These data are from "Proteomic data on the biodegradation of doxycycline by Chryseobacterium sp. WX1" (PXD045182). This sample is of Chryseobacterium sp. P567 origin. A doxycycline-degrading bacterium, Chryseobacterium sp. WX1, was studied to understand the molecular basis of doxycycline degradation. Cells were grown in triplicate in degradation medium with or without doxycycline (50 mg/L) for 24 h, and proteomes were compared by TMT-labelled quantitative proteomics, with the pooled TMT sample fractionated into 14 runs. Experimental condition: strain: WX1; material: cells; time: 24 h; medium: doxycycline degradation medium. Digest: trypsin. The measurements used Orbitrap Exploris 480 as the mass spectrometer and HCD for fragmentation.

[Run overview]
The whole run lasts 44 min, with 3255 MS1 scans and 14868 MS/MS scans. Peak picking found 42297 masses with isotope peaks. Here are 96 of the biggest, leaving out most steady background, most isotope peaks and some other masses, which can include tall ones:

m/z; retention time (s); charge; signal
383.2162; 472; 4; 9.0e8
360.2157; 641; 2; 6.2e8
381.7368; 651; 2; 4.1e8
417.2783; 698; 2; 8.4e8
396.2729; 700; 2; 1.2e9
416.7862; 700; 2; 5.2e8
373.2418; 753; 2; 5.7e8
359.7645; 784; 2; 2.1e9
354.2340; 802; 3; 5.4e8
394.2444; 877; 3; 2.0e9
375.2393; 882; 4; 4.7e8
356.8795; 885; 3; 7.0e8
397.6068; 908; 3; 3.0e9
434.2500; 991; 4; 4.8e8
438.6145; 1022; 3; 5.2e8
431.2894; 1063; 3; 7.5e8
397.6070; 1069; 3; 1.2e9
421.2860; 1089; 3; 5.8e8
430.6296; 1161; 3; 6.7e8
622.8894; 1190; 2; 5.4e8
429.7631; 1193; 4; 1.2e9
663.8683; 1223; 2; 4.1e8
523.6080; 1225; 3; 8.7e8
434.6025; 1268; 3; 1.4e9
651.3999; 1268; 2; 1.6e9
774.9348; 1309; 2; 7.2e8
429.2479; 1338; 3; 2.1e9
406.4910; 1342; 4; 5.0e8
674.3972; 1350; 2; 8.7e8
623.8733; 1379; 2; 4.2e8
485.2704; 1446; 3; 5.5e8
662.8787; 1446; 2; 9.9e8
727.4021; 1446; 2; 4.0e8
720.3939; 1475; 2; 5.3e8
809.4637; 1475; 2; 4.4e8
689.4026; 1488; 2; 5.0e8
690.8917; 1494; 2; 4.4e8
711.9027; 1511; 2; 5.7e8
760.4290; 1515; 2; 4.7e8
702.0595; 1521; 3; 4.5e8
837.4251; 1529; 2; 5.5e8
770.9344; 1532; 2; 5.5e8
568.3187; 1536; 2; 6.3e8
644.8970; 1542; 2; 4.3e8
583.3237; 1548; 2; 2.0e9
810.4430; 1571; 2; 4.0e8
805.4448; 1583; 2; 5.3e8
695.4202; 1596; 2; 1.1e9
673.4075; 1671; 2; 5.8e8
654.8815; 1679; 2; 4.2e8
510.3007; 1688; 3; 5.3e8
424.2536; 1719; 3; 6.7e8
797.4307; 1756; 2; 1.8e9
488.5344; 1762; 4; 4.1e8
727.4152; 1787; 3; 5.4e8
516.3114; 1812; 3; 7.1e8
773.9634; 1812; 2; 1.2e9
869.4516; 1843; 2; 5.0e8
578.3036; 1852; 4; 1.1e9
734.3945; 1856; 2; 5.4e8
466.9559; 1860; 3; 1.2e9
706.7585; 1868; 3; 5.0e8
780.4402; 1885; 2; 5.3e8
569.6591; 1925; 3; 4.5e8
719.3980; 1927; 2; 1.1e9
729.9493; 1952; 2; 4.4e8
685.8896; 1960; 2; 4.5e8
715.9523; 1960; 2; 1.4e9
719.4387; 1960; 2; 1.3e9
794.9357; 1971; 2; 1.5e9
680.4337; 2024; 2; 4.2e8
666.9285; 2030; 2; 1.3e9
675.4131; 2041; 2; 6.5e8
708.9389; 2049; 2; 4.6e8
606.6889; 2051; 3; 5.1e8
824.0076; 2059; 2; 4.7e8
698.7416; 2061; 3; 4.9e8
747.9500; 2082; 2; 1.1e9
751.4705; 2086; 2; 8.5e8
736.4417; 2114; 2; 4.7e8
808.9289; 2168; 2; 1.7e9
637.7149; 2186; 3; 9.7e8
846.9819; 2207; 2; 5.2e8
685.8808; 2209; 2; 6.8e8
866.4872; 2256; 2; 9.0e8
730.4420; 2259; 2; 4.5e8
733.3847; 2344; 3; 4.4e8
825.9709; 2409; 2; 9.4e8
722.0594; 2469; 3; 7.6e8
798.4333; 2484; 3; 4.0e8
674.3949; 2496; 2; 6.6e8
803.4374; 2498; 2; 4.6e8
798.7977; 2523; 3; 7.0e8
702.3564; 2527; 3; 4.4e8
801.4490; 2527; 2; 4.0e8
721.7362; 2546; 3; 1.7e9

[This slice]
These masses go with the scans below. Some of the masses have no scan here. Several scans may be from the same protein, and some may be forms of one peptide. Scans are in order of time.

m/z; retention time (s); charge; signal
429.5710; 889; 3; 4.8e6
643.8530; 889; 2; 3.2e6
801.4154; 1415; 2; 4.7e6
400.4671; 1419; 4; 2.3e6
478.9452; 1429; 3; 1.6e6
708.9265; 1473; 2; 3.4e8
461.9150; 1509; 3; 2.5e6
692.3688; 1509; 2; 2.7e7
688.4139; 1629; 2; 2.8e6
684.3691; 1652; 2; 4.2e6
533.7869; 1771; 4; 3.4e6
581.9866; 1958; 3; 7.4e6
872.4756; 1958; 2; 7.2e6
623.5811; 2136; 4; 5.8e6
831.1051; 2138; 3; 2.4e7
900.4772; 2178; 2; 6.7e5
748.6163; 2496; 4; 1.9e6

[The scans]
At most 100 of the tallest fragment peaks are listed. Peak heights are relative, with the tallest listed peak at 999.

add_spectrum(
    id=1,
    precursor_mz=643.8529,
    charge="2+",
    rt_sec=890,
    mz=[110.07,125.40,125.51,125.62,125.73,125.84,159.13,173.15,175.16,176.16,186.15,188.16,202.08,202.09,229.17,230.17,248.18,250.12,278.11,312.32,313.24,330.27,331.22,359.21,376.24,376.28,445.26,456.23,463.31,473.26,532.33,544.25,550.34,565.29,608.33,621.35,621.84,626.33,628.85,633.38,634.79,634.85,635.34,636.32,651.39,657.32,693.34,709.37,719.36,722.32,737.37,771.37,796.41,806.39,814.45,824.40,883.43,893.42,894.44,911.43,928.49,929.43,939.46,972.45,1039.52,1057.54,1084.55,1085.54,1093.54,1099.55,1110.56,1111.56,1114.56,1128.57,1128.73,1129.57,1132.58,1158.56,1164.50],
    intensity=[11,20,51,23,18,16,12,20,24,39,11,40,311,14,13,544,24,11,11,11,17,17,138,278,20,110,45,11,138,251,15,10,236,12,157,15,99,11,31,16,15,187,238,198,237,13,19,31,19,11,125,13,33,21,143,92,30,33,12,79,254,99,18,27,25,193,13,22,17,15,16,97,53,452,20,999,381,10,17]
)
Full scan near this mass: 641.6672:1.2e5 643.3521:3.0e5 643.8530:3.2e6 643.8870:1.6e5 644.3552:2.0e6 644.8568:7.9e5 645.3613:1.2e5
Suggested sequence: [TMT6plex]-ENYTSSK[TMT6plex] - 99%
Peak assignments:
m/z 230.17: cleaved tag
m/z 250.12: internal NY-CO
m/z 278.11: internal NY
m/z 331.22: a1
m/z 359.21: b1
m/z 376.28: y1
m/z 445.26: a2
m/z 456.23: b2-NH3
m/z 463.31: y2
m/z 473.26: b2
m/z 532.33: y3-H2O
m/z 550.34: y3
m/z 608.33: a3
m/z 633.38: y4-H2O
m/z 634.85: parent-H2O^2+
m/z 635.34: parent-NH3^2+
m/z 636.32: b3
m/z 651.39: y4
m/z 709.37: a4
m/z 719.36: b4-H2O
m/z 737.37: b4
m/z 796.41: a5
m/z 806.39: b5-H2O
m/z 814.45: y5
m/z 824.40: b5
m/z 883.43: a6
m/z 893.42: b6-H2O
m/z 911.43: b6
m/z 928.49: y6

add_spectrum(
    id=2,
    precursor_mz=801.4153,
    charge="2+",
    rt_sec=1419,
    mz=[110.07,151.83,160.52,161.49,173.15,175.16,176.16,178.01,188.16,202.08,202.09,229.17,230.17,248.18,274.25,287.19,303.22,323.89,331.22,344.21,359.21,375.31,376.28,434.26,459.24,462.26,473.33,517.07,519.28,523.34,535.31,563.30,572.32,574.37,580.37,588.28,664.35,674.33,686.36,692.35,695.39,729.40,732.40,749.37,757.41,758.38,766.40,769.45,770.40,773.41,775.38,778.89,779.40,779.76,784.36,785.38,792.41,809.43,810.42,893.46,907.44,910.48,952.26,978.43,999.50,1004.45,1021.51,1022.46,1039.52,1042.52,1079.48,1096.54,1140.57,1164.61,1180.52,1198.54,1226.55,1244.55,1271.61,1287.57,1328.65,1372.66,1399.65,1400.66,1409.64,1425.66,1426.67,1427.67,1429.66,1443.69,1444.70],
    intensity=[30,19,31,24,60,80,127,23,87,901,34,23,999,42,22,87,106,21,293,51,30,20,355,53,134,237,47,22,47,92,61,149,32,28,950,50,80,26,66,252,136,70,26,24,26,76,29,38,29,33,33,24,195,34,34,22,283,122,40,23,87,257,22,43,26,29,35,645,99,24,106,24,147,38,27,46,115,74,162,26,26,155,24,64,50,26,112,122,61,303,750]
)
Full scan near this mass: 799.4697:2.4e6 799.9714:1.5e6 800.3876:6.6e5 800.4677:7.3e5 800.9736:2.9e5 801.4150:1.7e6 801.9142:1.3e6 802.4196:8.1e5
Suggested sequence: [TMT6plex]-TMTETNDGFK[TMT6plex] - 99%
Peak assignments:
m/z 230.17: cleaved tag
m/z 303.22: a1
m/z 331.22: b1
m/z 376.28: y1
m/z 434.26: a2
m/z 462.26: b2
m/z 523.34: y2
m/z 535.31: a3
m/z 563.30: b3
m/z 580.37: y3
m/z 664.35: a4
m/z 674.33: b4-H2O
m/z 692.35: b4
m/z 695.39: y4
m/z 775.38: b5-H2O
m/z 792.41: parent-H2O^2+
m/z 809.43: y5
m/z 893.46: y6-NH3
m/z 907.44: b6
m/z 910.48: y6
m/z 1004.45: b7-H2O
m/z 1021.51: y7-H2O
m/z 1022.46: b7
m/z 1039.52: y7
m/z 1079.48: b8
m/z 1140.57: y8
m/z 1226.55: b9
m/z 1271.61: y9

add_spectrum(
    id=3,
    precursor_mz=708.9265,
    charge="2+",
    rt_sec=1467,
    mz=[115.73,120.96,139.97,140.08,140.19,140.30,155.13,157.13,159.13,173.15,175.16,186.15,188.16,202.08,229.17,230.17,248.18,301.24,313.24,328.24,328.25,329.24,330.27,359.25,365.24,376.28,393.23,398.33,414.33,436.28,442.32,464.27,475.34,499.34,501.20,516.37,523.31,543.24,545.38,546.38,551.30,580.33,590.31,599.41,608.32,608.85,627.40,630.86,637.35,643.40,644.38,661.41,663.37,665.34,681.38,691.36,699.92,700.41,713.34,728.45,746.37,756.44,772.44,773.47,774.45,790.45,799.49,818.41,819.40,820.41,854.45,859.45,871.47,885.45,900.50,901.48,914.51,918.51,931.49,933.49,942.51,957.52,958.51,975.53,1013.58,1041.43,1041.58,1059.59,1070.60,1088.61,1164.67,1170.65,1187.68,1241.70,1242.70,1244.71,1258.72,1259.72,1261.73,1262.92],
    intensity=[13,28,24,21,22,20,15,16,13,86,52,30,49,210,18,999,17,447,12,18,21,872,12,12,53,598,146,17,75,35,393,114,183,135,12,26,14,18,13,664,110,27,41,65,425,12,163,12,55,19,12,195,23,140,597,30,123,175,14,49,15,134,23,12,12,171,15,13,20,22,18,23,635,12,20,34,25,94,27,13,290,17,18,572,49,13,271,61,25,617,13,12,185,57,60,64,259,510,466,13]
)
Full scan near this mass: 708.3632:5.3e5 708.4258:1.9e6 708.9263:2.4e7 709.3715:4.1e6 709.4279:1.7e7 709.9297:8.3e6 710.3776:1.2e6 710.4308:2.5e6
Suggested sequence: [TMT6plex]-VIGQEDAVK[TMT6plex] - 99%
Peak assignments:
m/z 230.17: cleaved tag
m/z 301.24: a1
m/z 329.24: b1
m/z 359.25: y1-NH3
m/z 376.28: y1
m/z 414.33: a2
m/z 442.32: b2
m/z 475.34: y2
m/z 499.34: b3
m/z 546.38: y3
m/z 599.41: a4
m/z 627.40: b4
m/z 643.40: y4-H2O
m/z 644.38: y4-NH3
m/z 661.41: y4
m/z 699.92: parent-H2O^2+
m/z 700.41: parent-NH3^2+
m/z 728.45: a5
m/z 756.44: b5
m/z 772.44: y5-H2O
m/z 790.45: y5
m/z 854.45: b6-NH3
m/z 871.47: b6
m/z 900.50: y6-H2O
m/z 901.48: y6-NH3
m/z 914.51: a7
m/z 918.51: y6
m/z 942.51: b7
m/z 957.52: y7-H2O
m/z 958.51: y7-NH3
m/z 975.53: y7
m/z 1013.58: a8
m/z 1041.58: b8
m/z 1070.60: y8-H2O
m/z 1088.61: y8

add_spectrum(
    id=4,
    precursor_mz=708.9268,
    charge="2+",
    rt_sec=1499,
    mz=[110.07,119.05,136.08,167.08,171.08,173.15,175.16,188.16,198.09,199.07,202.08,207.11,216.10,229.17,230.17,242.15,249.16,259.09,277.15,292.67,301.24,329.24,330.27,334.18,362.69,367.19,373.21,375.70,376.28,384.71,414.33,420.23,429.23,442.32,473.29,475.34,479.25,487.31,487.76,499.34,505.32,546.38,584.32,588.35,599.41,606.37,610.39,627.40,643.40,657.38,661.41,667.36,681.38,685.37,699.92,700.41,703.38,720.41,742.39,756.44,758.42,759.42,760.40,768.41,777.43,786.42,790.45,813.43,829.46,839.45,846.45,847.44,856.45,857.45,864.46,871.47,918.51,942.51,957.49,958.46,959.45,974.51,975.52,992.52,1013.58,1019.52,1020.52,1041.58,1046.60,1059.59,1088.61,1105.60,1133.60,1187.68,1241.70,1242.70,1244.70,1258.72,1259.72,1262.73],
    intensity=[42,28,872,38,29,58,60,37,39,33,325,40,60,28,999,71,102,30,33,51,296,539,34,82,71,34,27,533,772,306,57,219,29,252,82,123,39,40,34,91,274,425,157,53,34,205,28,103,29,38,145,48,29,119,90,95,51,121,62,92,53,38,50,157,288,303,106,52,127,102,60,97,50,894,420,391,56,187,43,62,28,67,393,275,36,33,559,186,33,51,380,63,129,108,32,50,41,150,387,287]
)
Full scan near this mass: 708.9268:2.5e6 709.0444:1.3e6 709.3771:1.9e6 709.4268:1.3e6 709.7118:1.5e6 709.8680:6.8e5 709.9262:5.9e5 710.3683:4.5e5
The same precursor as scan 3. Recurring here: that scan's y1, y2, y3, y4, y5, y6, y7 and y8.
Suggested sequence: [TMT6plex]-VIGQEDAVK[TMT6plex] - 99%
Peak assignments:
m/z 230.17: cleaved tag
m/z 301.24: a1
m/z 329.24: b1
m/z 376.28: y1
m/z 414.33: a2
m/z 442.32: b2
m/z 475.34: y2
m/z 499.34: b3
m/z 546.38: y3
m/z 599.41: a4
m/z 627.40: b4
m/z 643.40: y4-H2O
m/z 661.41: y4
m/z 699.92: parent-H2O^2+
m/z 700.41: parent-NH3^2+
m/z 756.44: b5
m/z 790.45: y5
m/z 871.47: b6
m/z 918.51: y6
m/z 942.51: b7
m/z 975.52: y7
m/z 1013.58: a8
m/z 1041.58: b8
m/z 1088.61: y8

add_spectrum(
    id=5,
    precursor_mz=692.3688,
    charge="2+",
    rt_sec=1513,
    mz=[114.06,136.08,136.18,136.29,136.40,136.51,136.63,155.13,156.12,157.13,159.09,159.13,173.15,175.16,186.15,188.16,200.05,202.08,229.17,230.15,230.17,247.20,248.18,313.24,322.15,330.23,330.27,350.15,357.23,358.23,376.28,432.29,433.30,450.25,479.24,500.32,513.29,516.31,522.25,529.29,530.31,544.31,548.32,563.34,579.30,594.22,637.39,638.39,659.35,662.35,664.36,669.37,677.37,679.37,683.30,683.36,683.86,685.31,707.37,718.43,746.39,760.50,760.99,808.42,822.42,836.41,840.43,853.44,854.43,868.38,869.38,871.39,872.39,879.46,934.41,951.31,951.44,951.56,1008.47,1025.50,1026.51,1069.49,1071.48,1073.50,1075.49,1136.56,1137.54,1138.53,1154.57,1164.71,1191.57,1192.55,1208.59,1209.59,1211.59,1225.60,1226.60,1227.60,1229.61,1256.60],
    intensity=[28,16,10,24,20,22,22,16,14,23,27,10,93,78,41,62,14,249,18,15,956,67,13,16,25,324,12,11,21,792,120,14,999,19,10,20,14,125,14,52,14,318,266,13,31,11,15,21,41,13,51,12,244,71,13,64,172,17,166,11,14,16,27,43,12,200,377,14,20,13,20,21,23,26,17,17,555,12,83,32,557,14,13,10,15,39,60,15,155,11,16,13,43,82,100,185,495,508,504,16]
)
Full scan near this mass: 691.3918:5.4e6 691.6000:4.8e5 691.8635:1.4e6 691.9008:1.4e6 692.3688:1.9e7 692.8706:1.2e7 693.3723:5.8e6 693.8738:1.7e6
Suggested sequence: [TMT6plex]-QWYEDGK[TMT6plex] - 99%
Peak assignments:
m/z 136.08: Imm-Y
m/z 159.09: Imm-W
m/z 230.17: cleaved tag
m/z 322.15: internal WY-CO
m/z 330.23: a1
m/z 350.15: internal WY
m/z 358.23: b1
m/z 376.28: y1
m/z 433.30: y2
m/z 516.31: a2
m/z 530.31: y3-H2O
m/z 544.31: b2
m/z 548.32: y3
m/z 594.22: internal WYED
m/z 659.35: y4-H2O
m/z 677.37: y4
m/z 679.37: a3
m/z 683.36: parent-H2O^2+
m/z 683.86: parent-NH3^2+
m/z 707.37: b3
m/z 808.42: a4
m/z 822.42: y5-H2O
m/z 836.41: b4
m/z 840.43: y5
m/z 934.41: b5-NH3
m/z 951.44: b5
m/z 1008.47: b6
m/z 1026.51: y6

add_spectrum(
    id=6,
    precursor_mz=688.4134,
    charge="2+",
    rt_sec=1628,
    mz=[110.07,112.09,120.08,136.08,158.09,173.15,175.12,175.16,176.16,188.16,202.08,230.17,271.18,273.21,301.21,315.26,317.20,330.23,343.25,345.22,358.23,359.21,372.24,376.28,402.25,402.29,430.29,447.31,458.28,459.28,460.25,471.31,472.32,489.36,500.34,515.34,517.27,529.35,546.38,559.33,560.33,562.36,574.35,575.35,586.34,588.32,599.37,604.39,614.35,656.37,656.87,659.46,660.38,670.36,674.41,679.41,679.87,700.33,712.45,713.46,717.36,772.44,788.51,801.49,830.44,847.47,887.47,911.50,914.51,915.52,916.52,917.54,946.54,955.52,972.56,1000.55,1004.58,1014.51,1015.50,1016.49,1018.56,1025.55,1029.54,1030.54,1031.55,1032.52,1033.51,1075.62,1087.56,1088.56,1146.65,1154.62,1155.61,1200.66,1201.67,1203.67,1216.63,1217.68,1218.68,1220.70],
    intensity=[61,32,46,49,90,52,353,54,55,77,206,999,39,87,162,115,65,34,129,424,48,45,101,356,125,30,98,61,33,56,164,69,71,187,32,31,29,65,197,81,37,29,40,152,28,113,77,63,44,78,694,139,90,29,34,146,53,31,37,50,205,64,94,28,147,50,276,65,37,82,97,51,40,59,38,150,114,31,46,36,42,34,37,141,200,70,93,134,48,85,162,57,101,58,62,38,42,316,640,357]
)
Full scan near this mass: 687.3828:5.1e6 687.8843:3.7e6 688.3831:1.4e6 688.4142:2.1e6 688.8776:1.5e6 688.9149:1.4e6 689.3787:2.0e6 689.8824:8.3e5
Suggested sequence: [TMT6plex]-SLVQDDIK[TMT6plex] - 98%
Peak assignments:
m/z 230.17: cleaved tag
m/z 317.20: b1
m/z 376.28: y1
m/z 402.29: a2
m/z 430.29: b2
m/z 489.36: y2
m/z 529.35: b3
m/z 604.39: y3
m/z 679.41: parent-H2O^2+
m/z 772.44: b5
m/z 830.44: y5-NH3
m/z 847.47: y5
m/z 887.47: b6
m/z 946.54: y6
m/z 972.56: a7
m/z 1000.55: b7

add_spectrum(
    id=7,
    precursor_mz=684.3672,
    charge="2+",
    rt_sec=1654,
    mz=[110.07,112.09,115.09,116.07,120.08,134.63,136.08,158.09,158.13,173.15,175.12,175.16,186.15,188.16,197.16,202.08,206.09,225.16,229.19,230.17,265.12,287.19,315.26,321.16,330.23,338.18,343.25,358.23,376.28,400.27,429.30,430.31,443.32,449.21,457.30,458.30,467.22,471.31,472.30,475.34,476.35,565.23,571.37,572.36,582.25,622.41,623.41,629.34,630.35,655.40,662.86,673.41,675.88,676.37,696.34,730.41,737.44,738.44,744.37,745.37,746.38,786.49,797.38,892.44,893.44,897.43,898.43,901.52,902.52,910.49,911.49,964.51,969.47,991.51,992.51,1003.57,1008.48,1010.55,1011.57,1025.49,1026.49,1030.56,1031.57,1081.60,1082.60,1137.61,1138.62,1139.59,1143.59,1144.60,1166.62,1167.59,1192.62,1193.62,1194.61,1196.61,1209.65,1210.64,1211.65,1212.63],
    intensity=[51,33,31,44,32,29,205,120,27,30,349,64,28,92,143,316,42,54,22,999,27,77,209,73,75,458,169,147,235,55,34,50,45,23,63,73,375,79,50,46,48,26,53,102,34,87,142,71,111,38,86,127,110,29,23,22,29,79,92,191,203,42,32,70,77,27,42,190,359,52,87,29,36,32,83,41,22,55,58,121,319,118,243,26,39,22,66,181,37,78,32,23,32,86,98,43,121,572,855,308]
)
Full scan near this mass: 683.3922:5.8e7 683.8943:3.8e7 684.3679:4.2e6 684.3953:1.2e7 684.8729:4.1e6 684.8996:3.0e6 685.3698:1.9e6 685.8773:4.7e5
Suggested sequence: [TMT6plex]-IGATTLDEYR - 90%
Peak assignments:
m/z 112.09: Imm-R-NH3
m/z 136.08: Imm-Y
m/z 158.09: y1-NH3
m/z 175.12: y1
m/z 230.17: cleaved tag
m/z 315.26: a1
m/z 321.16: y2-NH3
m/z 338.18: y2
m/z 343.25: b1
m/z 400.27: b2
m/z 443.32: a3
m/z 449.21: y3-H2O
m/z 467.22: y3
m/z 471.31: b3
m/z 565.23: y4-NH3
m/z 572.36: b4
m/z 582.25: y4
m/z 655.40: b5-H2O
m/z 673.41: b5
m/z 786.49: b6
m/z 897.43: y7
m/z 901.52: b7
m/z 1025.49: y9
m/z 1030.56: b8
m/z 1193.62: b9

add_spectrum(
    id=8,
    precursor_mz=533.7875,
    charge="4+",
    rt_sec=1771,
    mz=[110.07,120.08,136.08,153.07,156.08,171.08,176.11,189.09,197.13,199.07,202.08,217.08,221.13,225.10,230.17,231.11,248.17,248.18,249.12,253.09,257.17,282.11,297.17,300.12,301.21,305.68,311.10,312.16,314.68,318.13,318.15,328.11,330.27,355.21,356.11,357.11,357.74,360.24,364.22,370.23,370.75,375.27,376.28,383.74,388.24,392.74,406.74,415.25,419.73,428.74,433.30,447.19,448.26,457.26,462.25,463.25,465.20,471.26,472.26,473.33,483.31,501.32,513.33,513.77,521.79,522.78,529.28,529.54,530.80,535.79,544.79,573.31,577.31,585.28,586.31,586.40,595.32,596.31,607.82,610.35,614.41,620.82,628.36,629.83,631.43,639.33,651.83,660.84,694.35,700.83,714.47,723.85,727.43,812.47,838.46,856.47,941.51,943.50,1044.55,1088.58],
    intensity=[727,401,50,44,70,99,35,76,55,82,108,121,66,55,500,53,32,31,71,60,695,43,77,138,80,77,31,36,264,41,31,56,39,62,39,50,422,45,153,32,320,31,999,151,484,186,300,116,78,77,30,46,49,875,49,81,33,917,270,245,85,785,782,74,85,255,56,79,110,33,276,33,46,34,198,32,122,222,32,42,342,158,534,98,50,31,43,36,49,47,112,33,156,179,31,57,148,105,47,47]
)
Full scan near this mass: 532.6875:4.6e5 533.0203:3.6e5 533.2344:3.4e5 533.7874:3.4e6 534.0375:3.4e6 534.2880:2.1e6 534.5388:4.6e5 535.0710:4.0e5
Suggested sequence: [TMT6plex]-ASILMDEVTSDIDHK[TMT6plex] - 75%
Peak assignments:
m/z 110.07: Imm-H
m/z 171.08: internal TS-H2O
m/z 189.09: internal TS
m/z 225.10: internal DH-CO
m/z 230.17: cleaved tag
m/z 253.09: internal DH
m/z 257.17: y2^2+
m/z 301.21: b1
m/z 305.68: y3-H2O^2+
m/z 314.68: y3^2+
m/z 360.24: a2
m/z 370.23: b2-H2O
m/z 376.28: y1
m/z 388.24: b2
m/z 419.73: y5-H2O^2+
m/z 428.74: y5^2+
m/z 463.25: y6-H2O^2+
m/z 472.26: y6^2+
m/z 473.33: a3
m/z 483.31: b3-H2O
m/z 501.32: b3
m/z 513.33: y2
m/z 513.77: y7-H2O^2+
m/z 522.78: y7^2+
m/z 529.28: parent-H2O^4+
m/z 529.54: parent-NH3^4+
m/z 610.35: y3-H2O
m/z 614.41: b4
m/z 628.36: y3
m/z 694.35: y10^2+
m/z 838.46: y5-H2O
m/z 856.47: y5
m/z 943.50: y6
m/z 1044.55: y7
m/z 1088.58: b8

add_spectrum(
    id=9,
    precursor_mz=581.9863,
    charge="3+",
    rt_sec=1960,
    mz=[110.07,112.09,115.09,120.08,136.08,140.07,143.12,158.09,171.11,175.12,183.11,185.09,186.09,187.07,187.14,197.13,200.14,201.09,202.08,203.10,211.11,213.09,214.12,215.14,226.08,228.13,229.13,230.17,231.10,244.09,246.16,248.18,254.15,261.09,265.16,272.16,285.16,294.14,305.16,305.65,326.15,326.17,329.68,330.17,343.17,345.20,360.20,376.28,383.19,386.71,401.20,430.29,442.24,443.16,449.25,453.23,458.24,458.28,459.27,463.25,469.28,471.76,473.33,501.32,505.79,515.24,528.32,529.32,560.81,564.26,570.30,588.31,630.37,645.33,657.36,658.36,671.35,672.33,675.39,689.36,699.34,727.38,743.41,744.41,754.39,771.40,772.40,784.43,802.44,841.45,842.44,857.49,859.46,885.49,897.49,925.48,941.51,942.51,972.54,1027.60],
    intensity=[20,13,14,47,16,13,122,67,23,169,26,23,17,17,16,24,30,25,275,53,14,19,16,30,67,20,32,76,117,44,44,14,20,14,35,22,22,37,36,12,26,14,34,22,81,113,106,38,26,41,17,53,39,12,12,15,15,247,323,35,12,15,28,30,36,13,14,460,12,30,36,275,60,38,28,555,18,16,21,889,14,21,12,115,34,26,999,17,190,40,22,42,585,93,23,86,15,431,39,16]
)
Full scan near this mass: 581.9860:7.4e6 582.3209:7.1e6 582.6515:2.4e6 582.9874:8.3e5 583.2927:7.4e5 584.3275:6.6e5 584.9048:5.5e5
Suggested sequence: [TMT6plex]-DIAENLGITEVNAR - 99%
Peak assignments:
m/z 112.09: Imm-R-NH3
m/z 143.12: internal LG-CO
m/z 158.09: y1-NH3
m/z 171.11: internal LG
m/z 175.12: y1
m/z 186.09: internal NA
m/z 187.14: internal IT-CO
m/z 197.13: internal IT-H2O
m/z 200.14: internal NL-CO
m/z 201.09: internal AE
m/z 203.10: internal TE-CO
m/z 213.09: internal TE-H2O
m/z 214.12: internal VN
m/z 215.14: internal IT
m/z 226.08: internal EN-H2O
m/z 228.13: internal NL
m/z 229.13: y2-NH3
m/z 230.17: cleaved tag
m/z 231.10: internal TE
m/z 244.09: internal EN
m/z 246.16: y2
m/z 254.15: internal GIT-H2O
m/z 272.16: internal GIT
m/z 285.16: internal NLG
m/z 330.17: internal TEV
m/z 343.17: y3-NH3
m/z 345.20: b1
m/z 360.20: y3
m/z 401.20: internal GITE
m/z 430.29: a2
m/z 442.24: y4-NH3
m/z 458.28: b2
m/z 459.27: y4
m/z 501.32: a3
m/z 529.32: b3
m/z 570.30: y5-H2O
m/z 588.31: y5
m/z 630.37: a4
m/z 658.36: b4
m/z 671.35: y6-H2O
m/z 672.33: y6-NH3
m/z 689.36: y6
m/z 744.41: a5
m/z 754.39: b5-H2O
m/z 772.40: b5
m/z 784.43: y7-H2O
m/z 802.44: y7
m/z 841.45: y8-H2O
m/z 842.44: y8-NH3
m/z 857.49: a6
m/z 859.46: y8
m/z 885.49: b6
m/z 925.48: b7-NH3
m/z 942.51: b7
m/z 972.54: y9

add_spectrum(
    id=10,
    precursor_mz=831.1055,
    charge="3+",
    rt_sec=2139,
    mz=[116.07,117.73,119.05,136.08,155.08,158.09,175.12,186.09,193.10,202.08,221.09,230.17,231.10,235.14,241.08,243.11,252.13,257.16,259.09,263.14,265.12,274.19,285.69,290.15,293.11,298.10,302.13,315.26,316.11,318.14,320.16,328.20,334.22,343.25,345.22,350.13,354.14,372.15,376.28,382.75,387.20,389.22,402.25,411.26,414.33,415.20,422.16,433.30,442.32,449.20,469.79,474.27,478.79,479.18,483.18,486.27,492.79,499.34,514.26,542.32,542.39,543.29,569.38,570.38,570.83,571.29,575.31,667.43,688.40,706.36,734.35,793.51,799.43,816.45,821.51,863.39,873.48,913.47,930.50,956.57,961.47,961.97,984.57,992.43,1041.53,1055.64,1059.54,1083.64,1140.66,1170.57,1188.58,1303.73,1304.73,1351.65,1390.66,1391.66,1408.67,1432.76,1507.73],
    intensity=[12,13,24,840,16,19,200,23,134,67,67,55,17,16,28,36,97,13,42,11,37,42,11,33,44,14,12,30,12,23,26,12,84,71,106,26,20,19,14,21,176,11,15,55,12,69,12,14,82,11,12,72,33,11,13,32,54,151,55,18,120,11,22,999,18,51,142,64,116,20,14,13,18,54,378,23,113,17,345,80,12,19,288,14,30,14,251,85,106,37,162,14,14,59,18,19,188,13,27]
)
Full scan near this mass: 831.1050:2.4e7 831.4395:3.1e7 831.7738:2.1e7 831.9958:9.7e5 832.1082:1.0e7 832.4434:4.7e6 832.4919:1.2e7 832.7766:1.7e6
Suggested sequence: [TMT6plex]-LVGAPPGYVGYEEGGQLTEAVR - 99%
Peak assignments:
m/z 136.08: Imm-Y
m/z 155.08: internal PG
m/z 158.09: y1-NH3
m/z 175.12: y1
m/z 186.09: internal GQ
m/z 193.10: internal GY-CO
m/z 221.09: internal GY
m/z 230.17: cleaved tag
m/z 231.10: internal TE
m/z 235.14: internal YV-CO
m/z 241.08: internal EE-H2O
m/z 243.11: internal GGQ
m/z 252.13: internal PPG
m/z 257.16: y2-NH3
m/z 259.09: internal EE
m/z 263.14: internal YV
m/z 265.12: internal YE-CO
m/z 274.19: y2
m/z 293.11: internal YE
m/z 298.10: internal EEG-H2O
m/z 302.13: internal TEA
m/z 315.26: a1
m/z 316.11: internal EEG
m/z 318.14: internal PGY
m/z 320.16: internal GYV
m/z 328.20: y3-NH3
m/z 343.25: b1
m/z 345.22: y3
m/z 350.13: internal GYE
m/z 372.15: internal EGGQ
m/z 414.33: a2
m/z 415.20: internal PPGY
m/z 422.16: internal YEE
m/z 442.32: b2
m/z 449.20: internal VGYE
m/z 474.27: y4
m/z 479.18: internal GYEE
m/z 499.34: b3
m/z 514.26: internal PPGYV
m/z 542.39: a4
m/z 570.38: b4
m/z 575.31: y5
m/z 667.43: b5
m/z 688.40: y6
m/z 793.51: a7
m/z 799.43: y7-NH3
m/z 816.45: y7
m/z 821.51: b7
m/z 873.48: y8
m/z 913.47: y9-NH3
m/z 930.50: y9
m/z 956.57: a8
m/z 961.47: y18^2+
m/z 961.97: y18^2+ isotope
m/z 984.57: b8
m/z 1041.53: y10-H2O
m/z 1055.64: a9
m/z 1059.54: y10
m/z 1083.64: b9
m/z 1140.66: b10
m/z 1170.57: y11-H2O
m/z 1188.58: y11
m/z 1303.73: b11
m/z 1304.73: b11 isotope
m/z 1351.65: y12
m/z 1390.66: y13-H2O
m/z 1391.66: y13-H2O isotope
m/z 1408.67: y13
m/z 1432.76: b12
m/z 1507.73: y14

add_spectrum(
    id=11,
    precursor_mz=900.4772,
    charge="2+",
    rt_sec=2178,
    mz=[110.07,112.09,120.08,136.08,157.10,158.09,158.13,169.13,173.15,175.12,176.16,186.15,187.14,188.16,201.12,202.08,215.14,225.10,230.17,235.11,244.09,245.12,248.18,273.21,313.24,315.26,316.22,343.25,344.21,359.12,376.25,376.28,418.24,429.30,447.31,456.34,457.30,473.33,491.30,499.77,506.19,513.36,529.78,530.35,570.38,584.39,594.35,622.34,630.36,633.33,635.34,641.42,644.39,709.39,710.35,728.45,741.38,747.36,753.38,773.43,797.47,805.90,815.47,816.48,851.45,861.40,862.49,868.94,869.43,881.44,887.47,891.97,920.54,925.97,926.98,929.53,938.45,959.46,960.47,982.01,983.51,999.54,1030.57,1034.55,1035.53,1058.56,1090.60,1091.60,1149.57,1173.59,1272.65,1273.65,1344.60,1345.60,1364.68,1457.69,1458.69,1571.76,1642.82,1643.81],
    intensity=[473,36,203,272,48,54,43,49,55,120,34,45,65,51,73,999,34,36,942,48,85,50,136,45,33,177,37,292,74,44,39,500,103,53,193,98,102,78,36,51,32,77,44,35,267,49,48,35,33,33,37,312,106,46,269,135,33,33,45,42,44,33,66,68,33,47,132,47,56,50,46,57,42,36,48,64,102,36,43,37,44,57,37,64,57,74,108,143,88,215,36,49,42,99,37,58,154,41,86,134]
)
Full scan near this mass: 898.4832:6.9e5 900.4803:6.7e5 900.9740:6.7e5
Suggested sequence: [TMT6plex]-ILGAYDIDYEGVSR - 90%
Peak assignments:
m/z 112.09: Imm-R-NH3
m/z 136.08: Imm-Y
m/z 158.09: y1-NH3
m/z 175.12: y1
m/z 230.17: cleaved tag
m/z 245.12: y2-NH3
m/z 315.26: a1
m/z 343.25: b1
m/z 418.24: y4
m/z 456.34: b2
m/z 513.36: b3
m/z 584.39: b4
m/z 710.35: y6
m/z 862.49: b6
m/z 938.45: y8
m/z 1090.60: b8
m/z 1091.60: b8 isotope
m/z 1344.60: y12
m/z 1457.69: y13

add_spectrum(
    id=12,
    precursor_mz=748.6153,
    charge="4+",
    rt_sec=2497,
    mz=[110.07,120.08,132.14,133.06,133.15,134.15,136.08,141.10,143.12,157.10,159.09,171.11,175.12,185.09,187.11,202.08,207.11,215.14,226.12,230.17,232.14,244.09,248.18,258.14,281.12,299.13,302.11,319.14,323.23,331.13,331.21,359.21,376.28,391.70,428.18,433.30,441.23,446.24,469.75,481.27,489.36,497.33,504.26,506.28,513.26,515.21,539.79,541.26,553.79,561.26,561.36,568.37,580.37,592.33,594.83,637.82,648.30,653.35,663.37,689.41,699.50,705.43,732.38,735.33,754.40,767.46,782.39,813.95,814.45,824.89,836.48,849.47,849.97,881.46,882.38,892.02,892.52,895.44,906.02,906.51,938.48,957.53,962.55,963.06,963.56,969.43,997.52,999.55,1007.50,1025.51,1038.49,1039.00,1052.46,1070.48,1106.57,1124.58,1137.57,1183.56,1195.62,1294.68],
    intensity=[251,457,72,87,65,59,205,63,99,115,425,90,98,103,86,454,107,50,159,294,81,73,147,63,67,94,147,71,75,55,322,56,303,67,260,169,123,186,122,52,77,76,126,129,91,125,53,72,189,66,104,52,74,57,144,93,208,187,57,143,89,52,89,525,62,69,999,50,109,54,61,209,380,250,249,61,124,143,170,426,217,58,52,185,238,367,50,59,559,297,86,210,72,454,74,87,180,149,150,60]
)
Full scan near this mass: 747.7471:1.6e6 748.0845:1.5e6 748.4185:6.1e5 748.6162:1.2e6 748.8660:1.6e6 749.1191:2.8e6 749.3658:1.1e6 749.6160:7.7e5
Suggested sequence: [TMT6plex]-EFFEVGSVAVSPNN[Deamidated]ELASFSSDDVGR via the M+2 peak - 35%; [TMT6plex]-EFFEVGSVAVSPN[Deamidated]NELASFSSDDVGR via the M+2 peak - 35%; [TMT6plex]-EFFEVGSVAVSPNNELASFSSDDVGR via the M+3 peak - 20%
Peak assignments (top candidate):
m/z 120.08: Imm-F
m/z 175.12: y1
m/z 230.17: cleaved tag
m/z 232.14: y2
m/z 258.14: internal SVA
m/z 281.12: internal SPN-H2O
m/z 299.13: internal SPN
m/z 331.21: y3
m/z 359.21: b1
m/z 446.24: y4
m/z 506.28: b2
m/z 561.26: y5
m/z 648.30: y6
m/z 653.35: b3
m/z 735.33: y7
m/z 754.40: a4
m/z 782.39: b4
m/z 881.46: b5
m/z 938.48: b6
m/z 969.43: y9
m/z 997.52: a7
m/z 1007.50: b7-H2O
m/z 1025.51: b7
m/z 1106.57: b8-H2O
m/z 1124.58: b8
m/z 1195.62: b9
m/z 1294.68: b10

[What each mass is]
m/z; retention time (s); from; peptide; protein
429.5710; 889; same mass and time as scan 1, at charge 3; [TMT6plex]-ENYTSSK[TMT6plex]; a variant or close relative of Proline-specific endopeptidase (A0A411DRD6)
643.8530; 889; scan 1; [TMT6plex]-ENYTSSK[TMT6plex]; a variant or close relative of Proline-specific endopeptidase (A0A411DRD6)
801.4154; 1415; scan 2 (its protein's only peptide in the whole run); [TMT6plex]-TMTETNDGFK[TMT6plex]; recG (rests on one peptide)
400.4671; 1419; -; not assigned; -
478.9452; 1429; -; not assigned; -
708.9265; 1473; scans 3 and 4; [TMT6plex]-VIGQEDAVK[TMT6plex]; ATP-dependent Clp protease ATP-binding subunit (A0A411DS13)
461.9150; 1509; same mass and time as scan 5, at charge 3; [TMT6plex]-QWYEDGK[TMT6plex]; a variant or close relative of Proline-specific endopeptidase (A0A411DRD6)
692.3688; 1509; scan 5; [TMT6plex]-QWYEDGK[TMT6plex]; a variant or close relative of Proline-specific endopeptidase (A0A411DRD6)
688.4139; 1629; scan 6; [TMT6plex]-SLVQDDIK[TMT6plex]; ATP-dependent Clp protease ATP-binding subunit (A0A411DS13)
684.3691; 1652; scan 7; [TMT6plex]-IGATTLDEYR; ATP-dependent Clp protease ATP-binding subunit (A0A411DS13)
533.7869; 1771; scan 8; [TMT6plex]-ASILMDEVTSDIDHK[TMT6plex] (uncertain); -
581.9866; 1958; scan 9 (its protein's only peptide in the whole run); [TMT6plex]-DIAENLGITEVNAR; Sigma-70 family RNA polymerase sigma factor (A0AAD0Z081) (rests on one peptide)
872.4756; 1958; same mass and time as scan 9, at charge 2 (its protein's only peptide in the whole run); [TMT6plex]-DIAENLGITEVNAR; Sigma-70 family RNA polymerase sigma factor (A0AAD0Z081) (rests on one peptide)
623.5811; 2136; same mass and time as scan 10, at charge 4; [TMT6plex]-LVGAPPGYVGYEEGGQLTEAVR; ATP-dependent Clp protease ATP-binding subunit (A0A411DS13)
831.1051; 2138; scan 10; [TMT6plex]-LVGAPPGYVGYEEGGQLTEAVR; ATP-dependent Clp protease ATP-binding subunit (A0A411DS13)
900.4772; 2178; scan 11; [TMT6plex]-ILGAYDIDYEGVSR; ATP-dependent Clp protease ATP-binding subunit (A0A411DS13)
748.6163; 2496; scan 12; [TMT6plex]-EFFEVGSVAVSPNN[Deamidated]ELASFSSDDVGR via the M+2 peak (uncertain); Proline-specific endopeptidase (A0A411DRD6)

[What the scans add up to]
- Scans 1, 5 and 12: 3 peptides of Proline-specific endopeptidase (EU348_17750, A0A411DRD6, Chryseobacterium indologenes) or of its close relatives.
- Scans 3, 4, 6, 7, 10 and 11: 5 peptides of ATP-dependent Clp protease ATP-binding subunit (EU348_18980, A0A411DS13, Chryseobacterium indologenes). These scans cover residues 125-138, 334-343, 532-540, 608-629 and 737-744 of its 844 residues.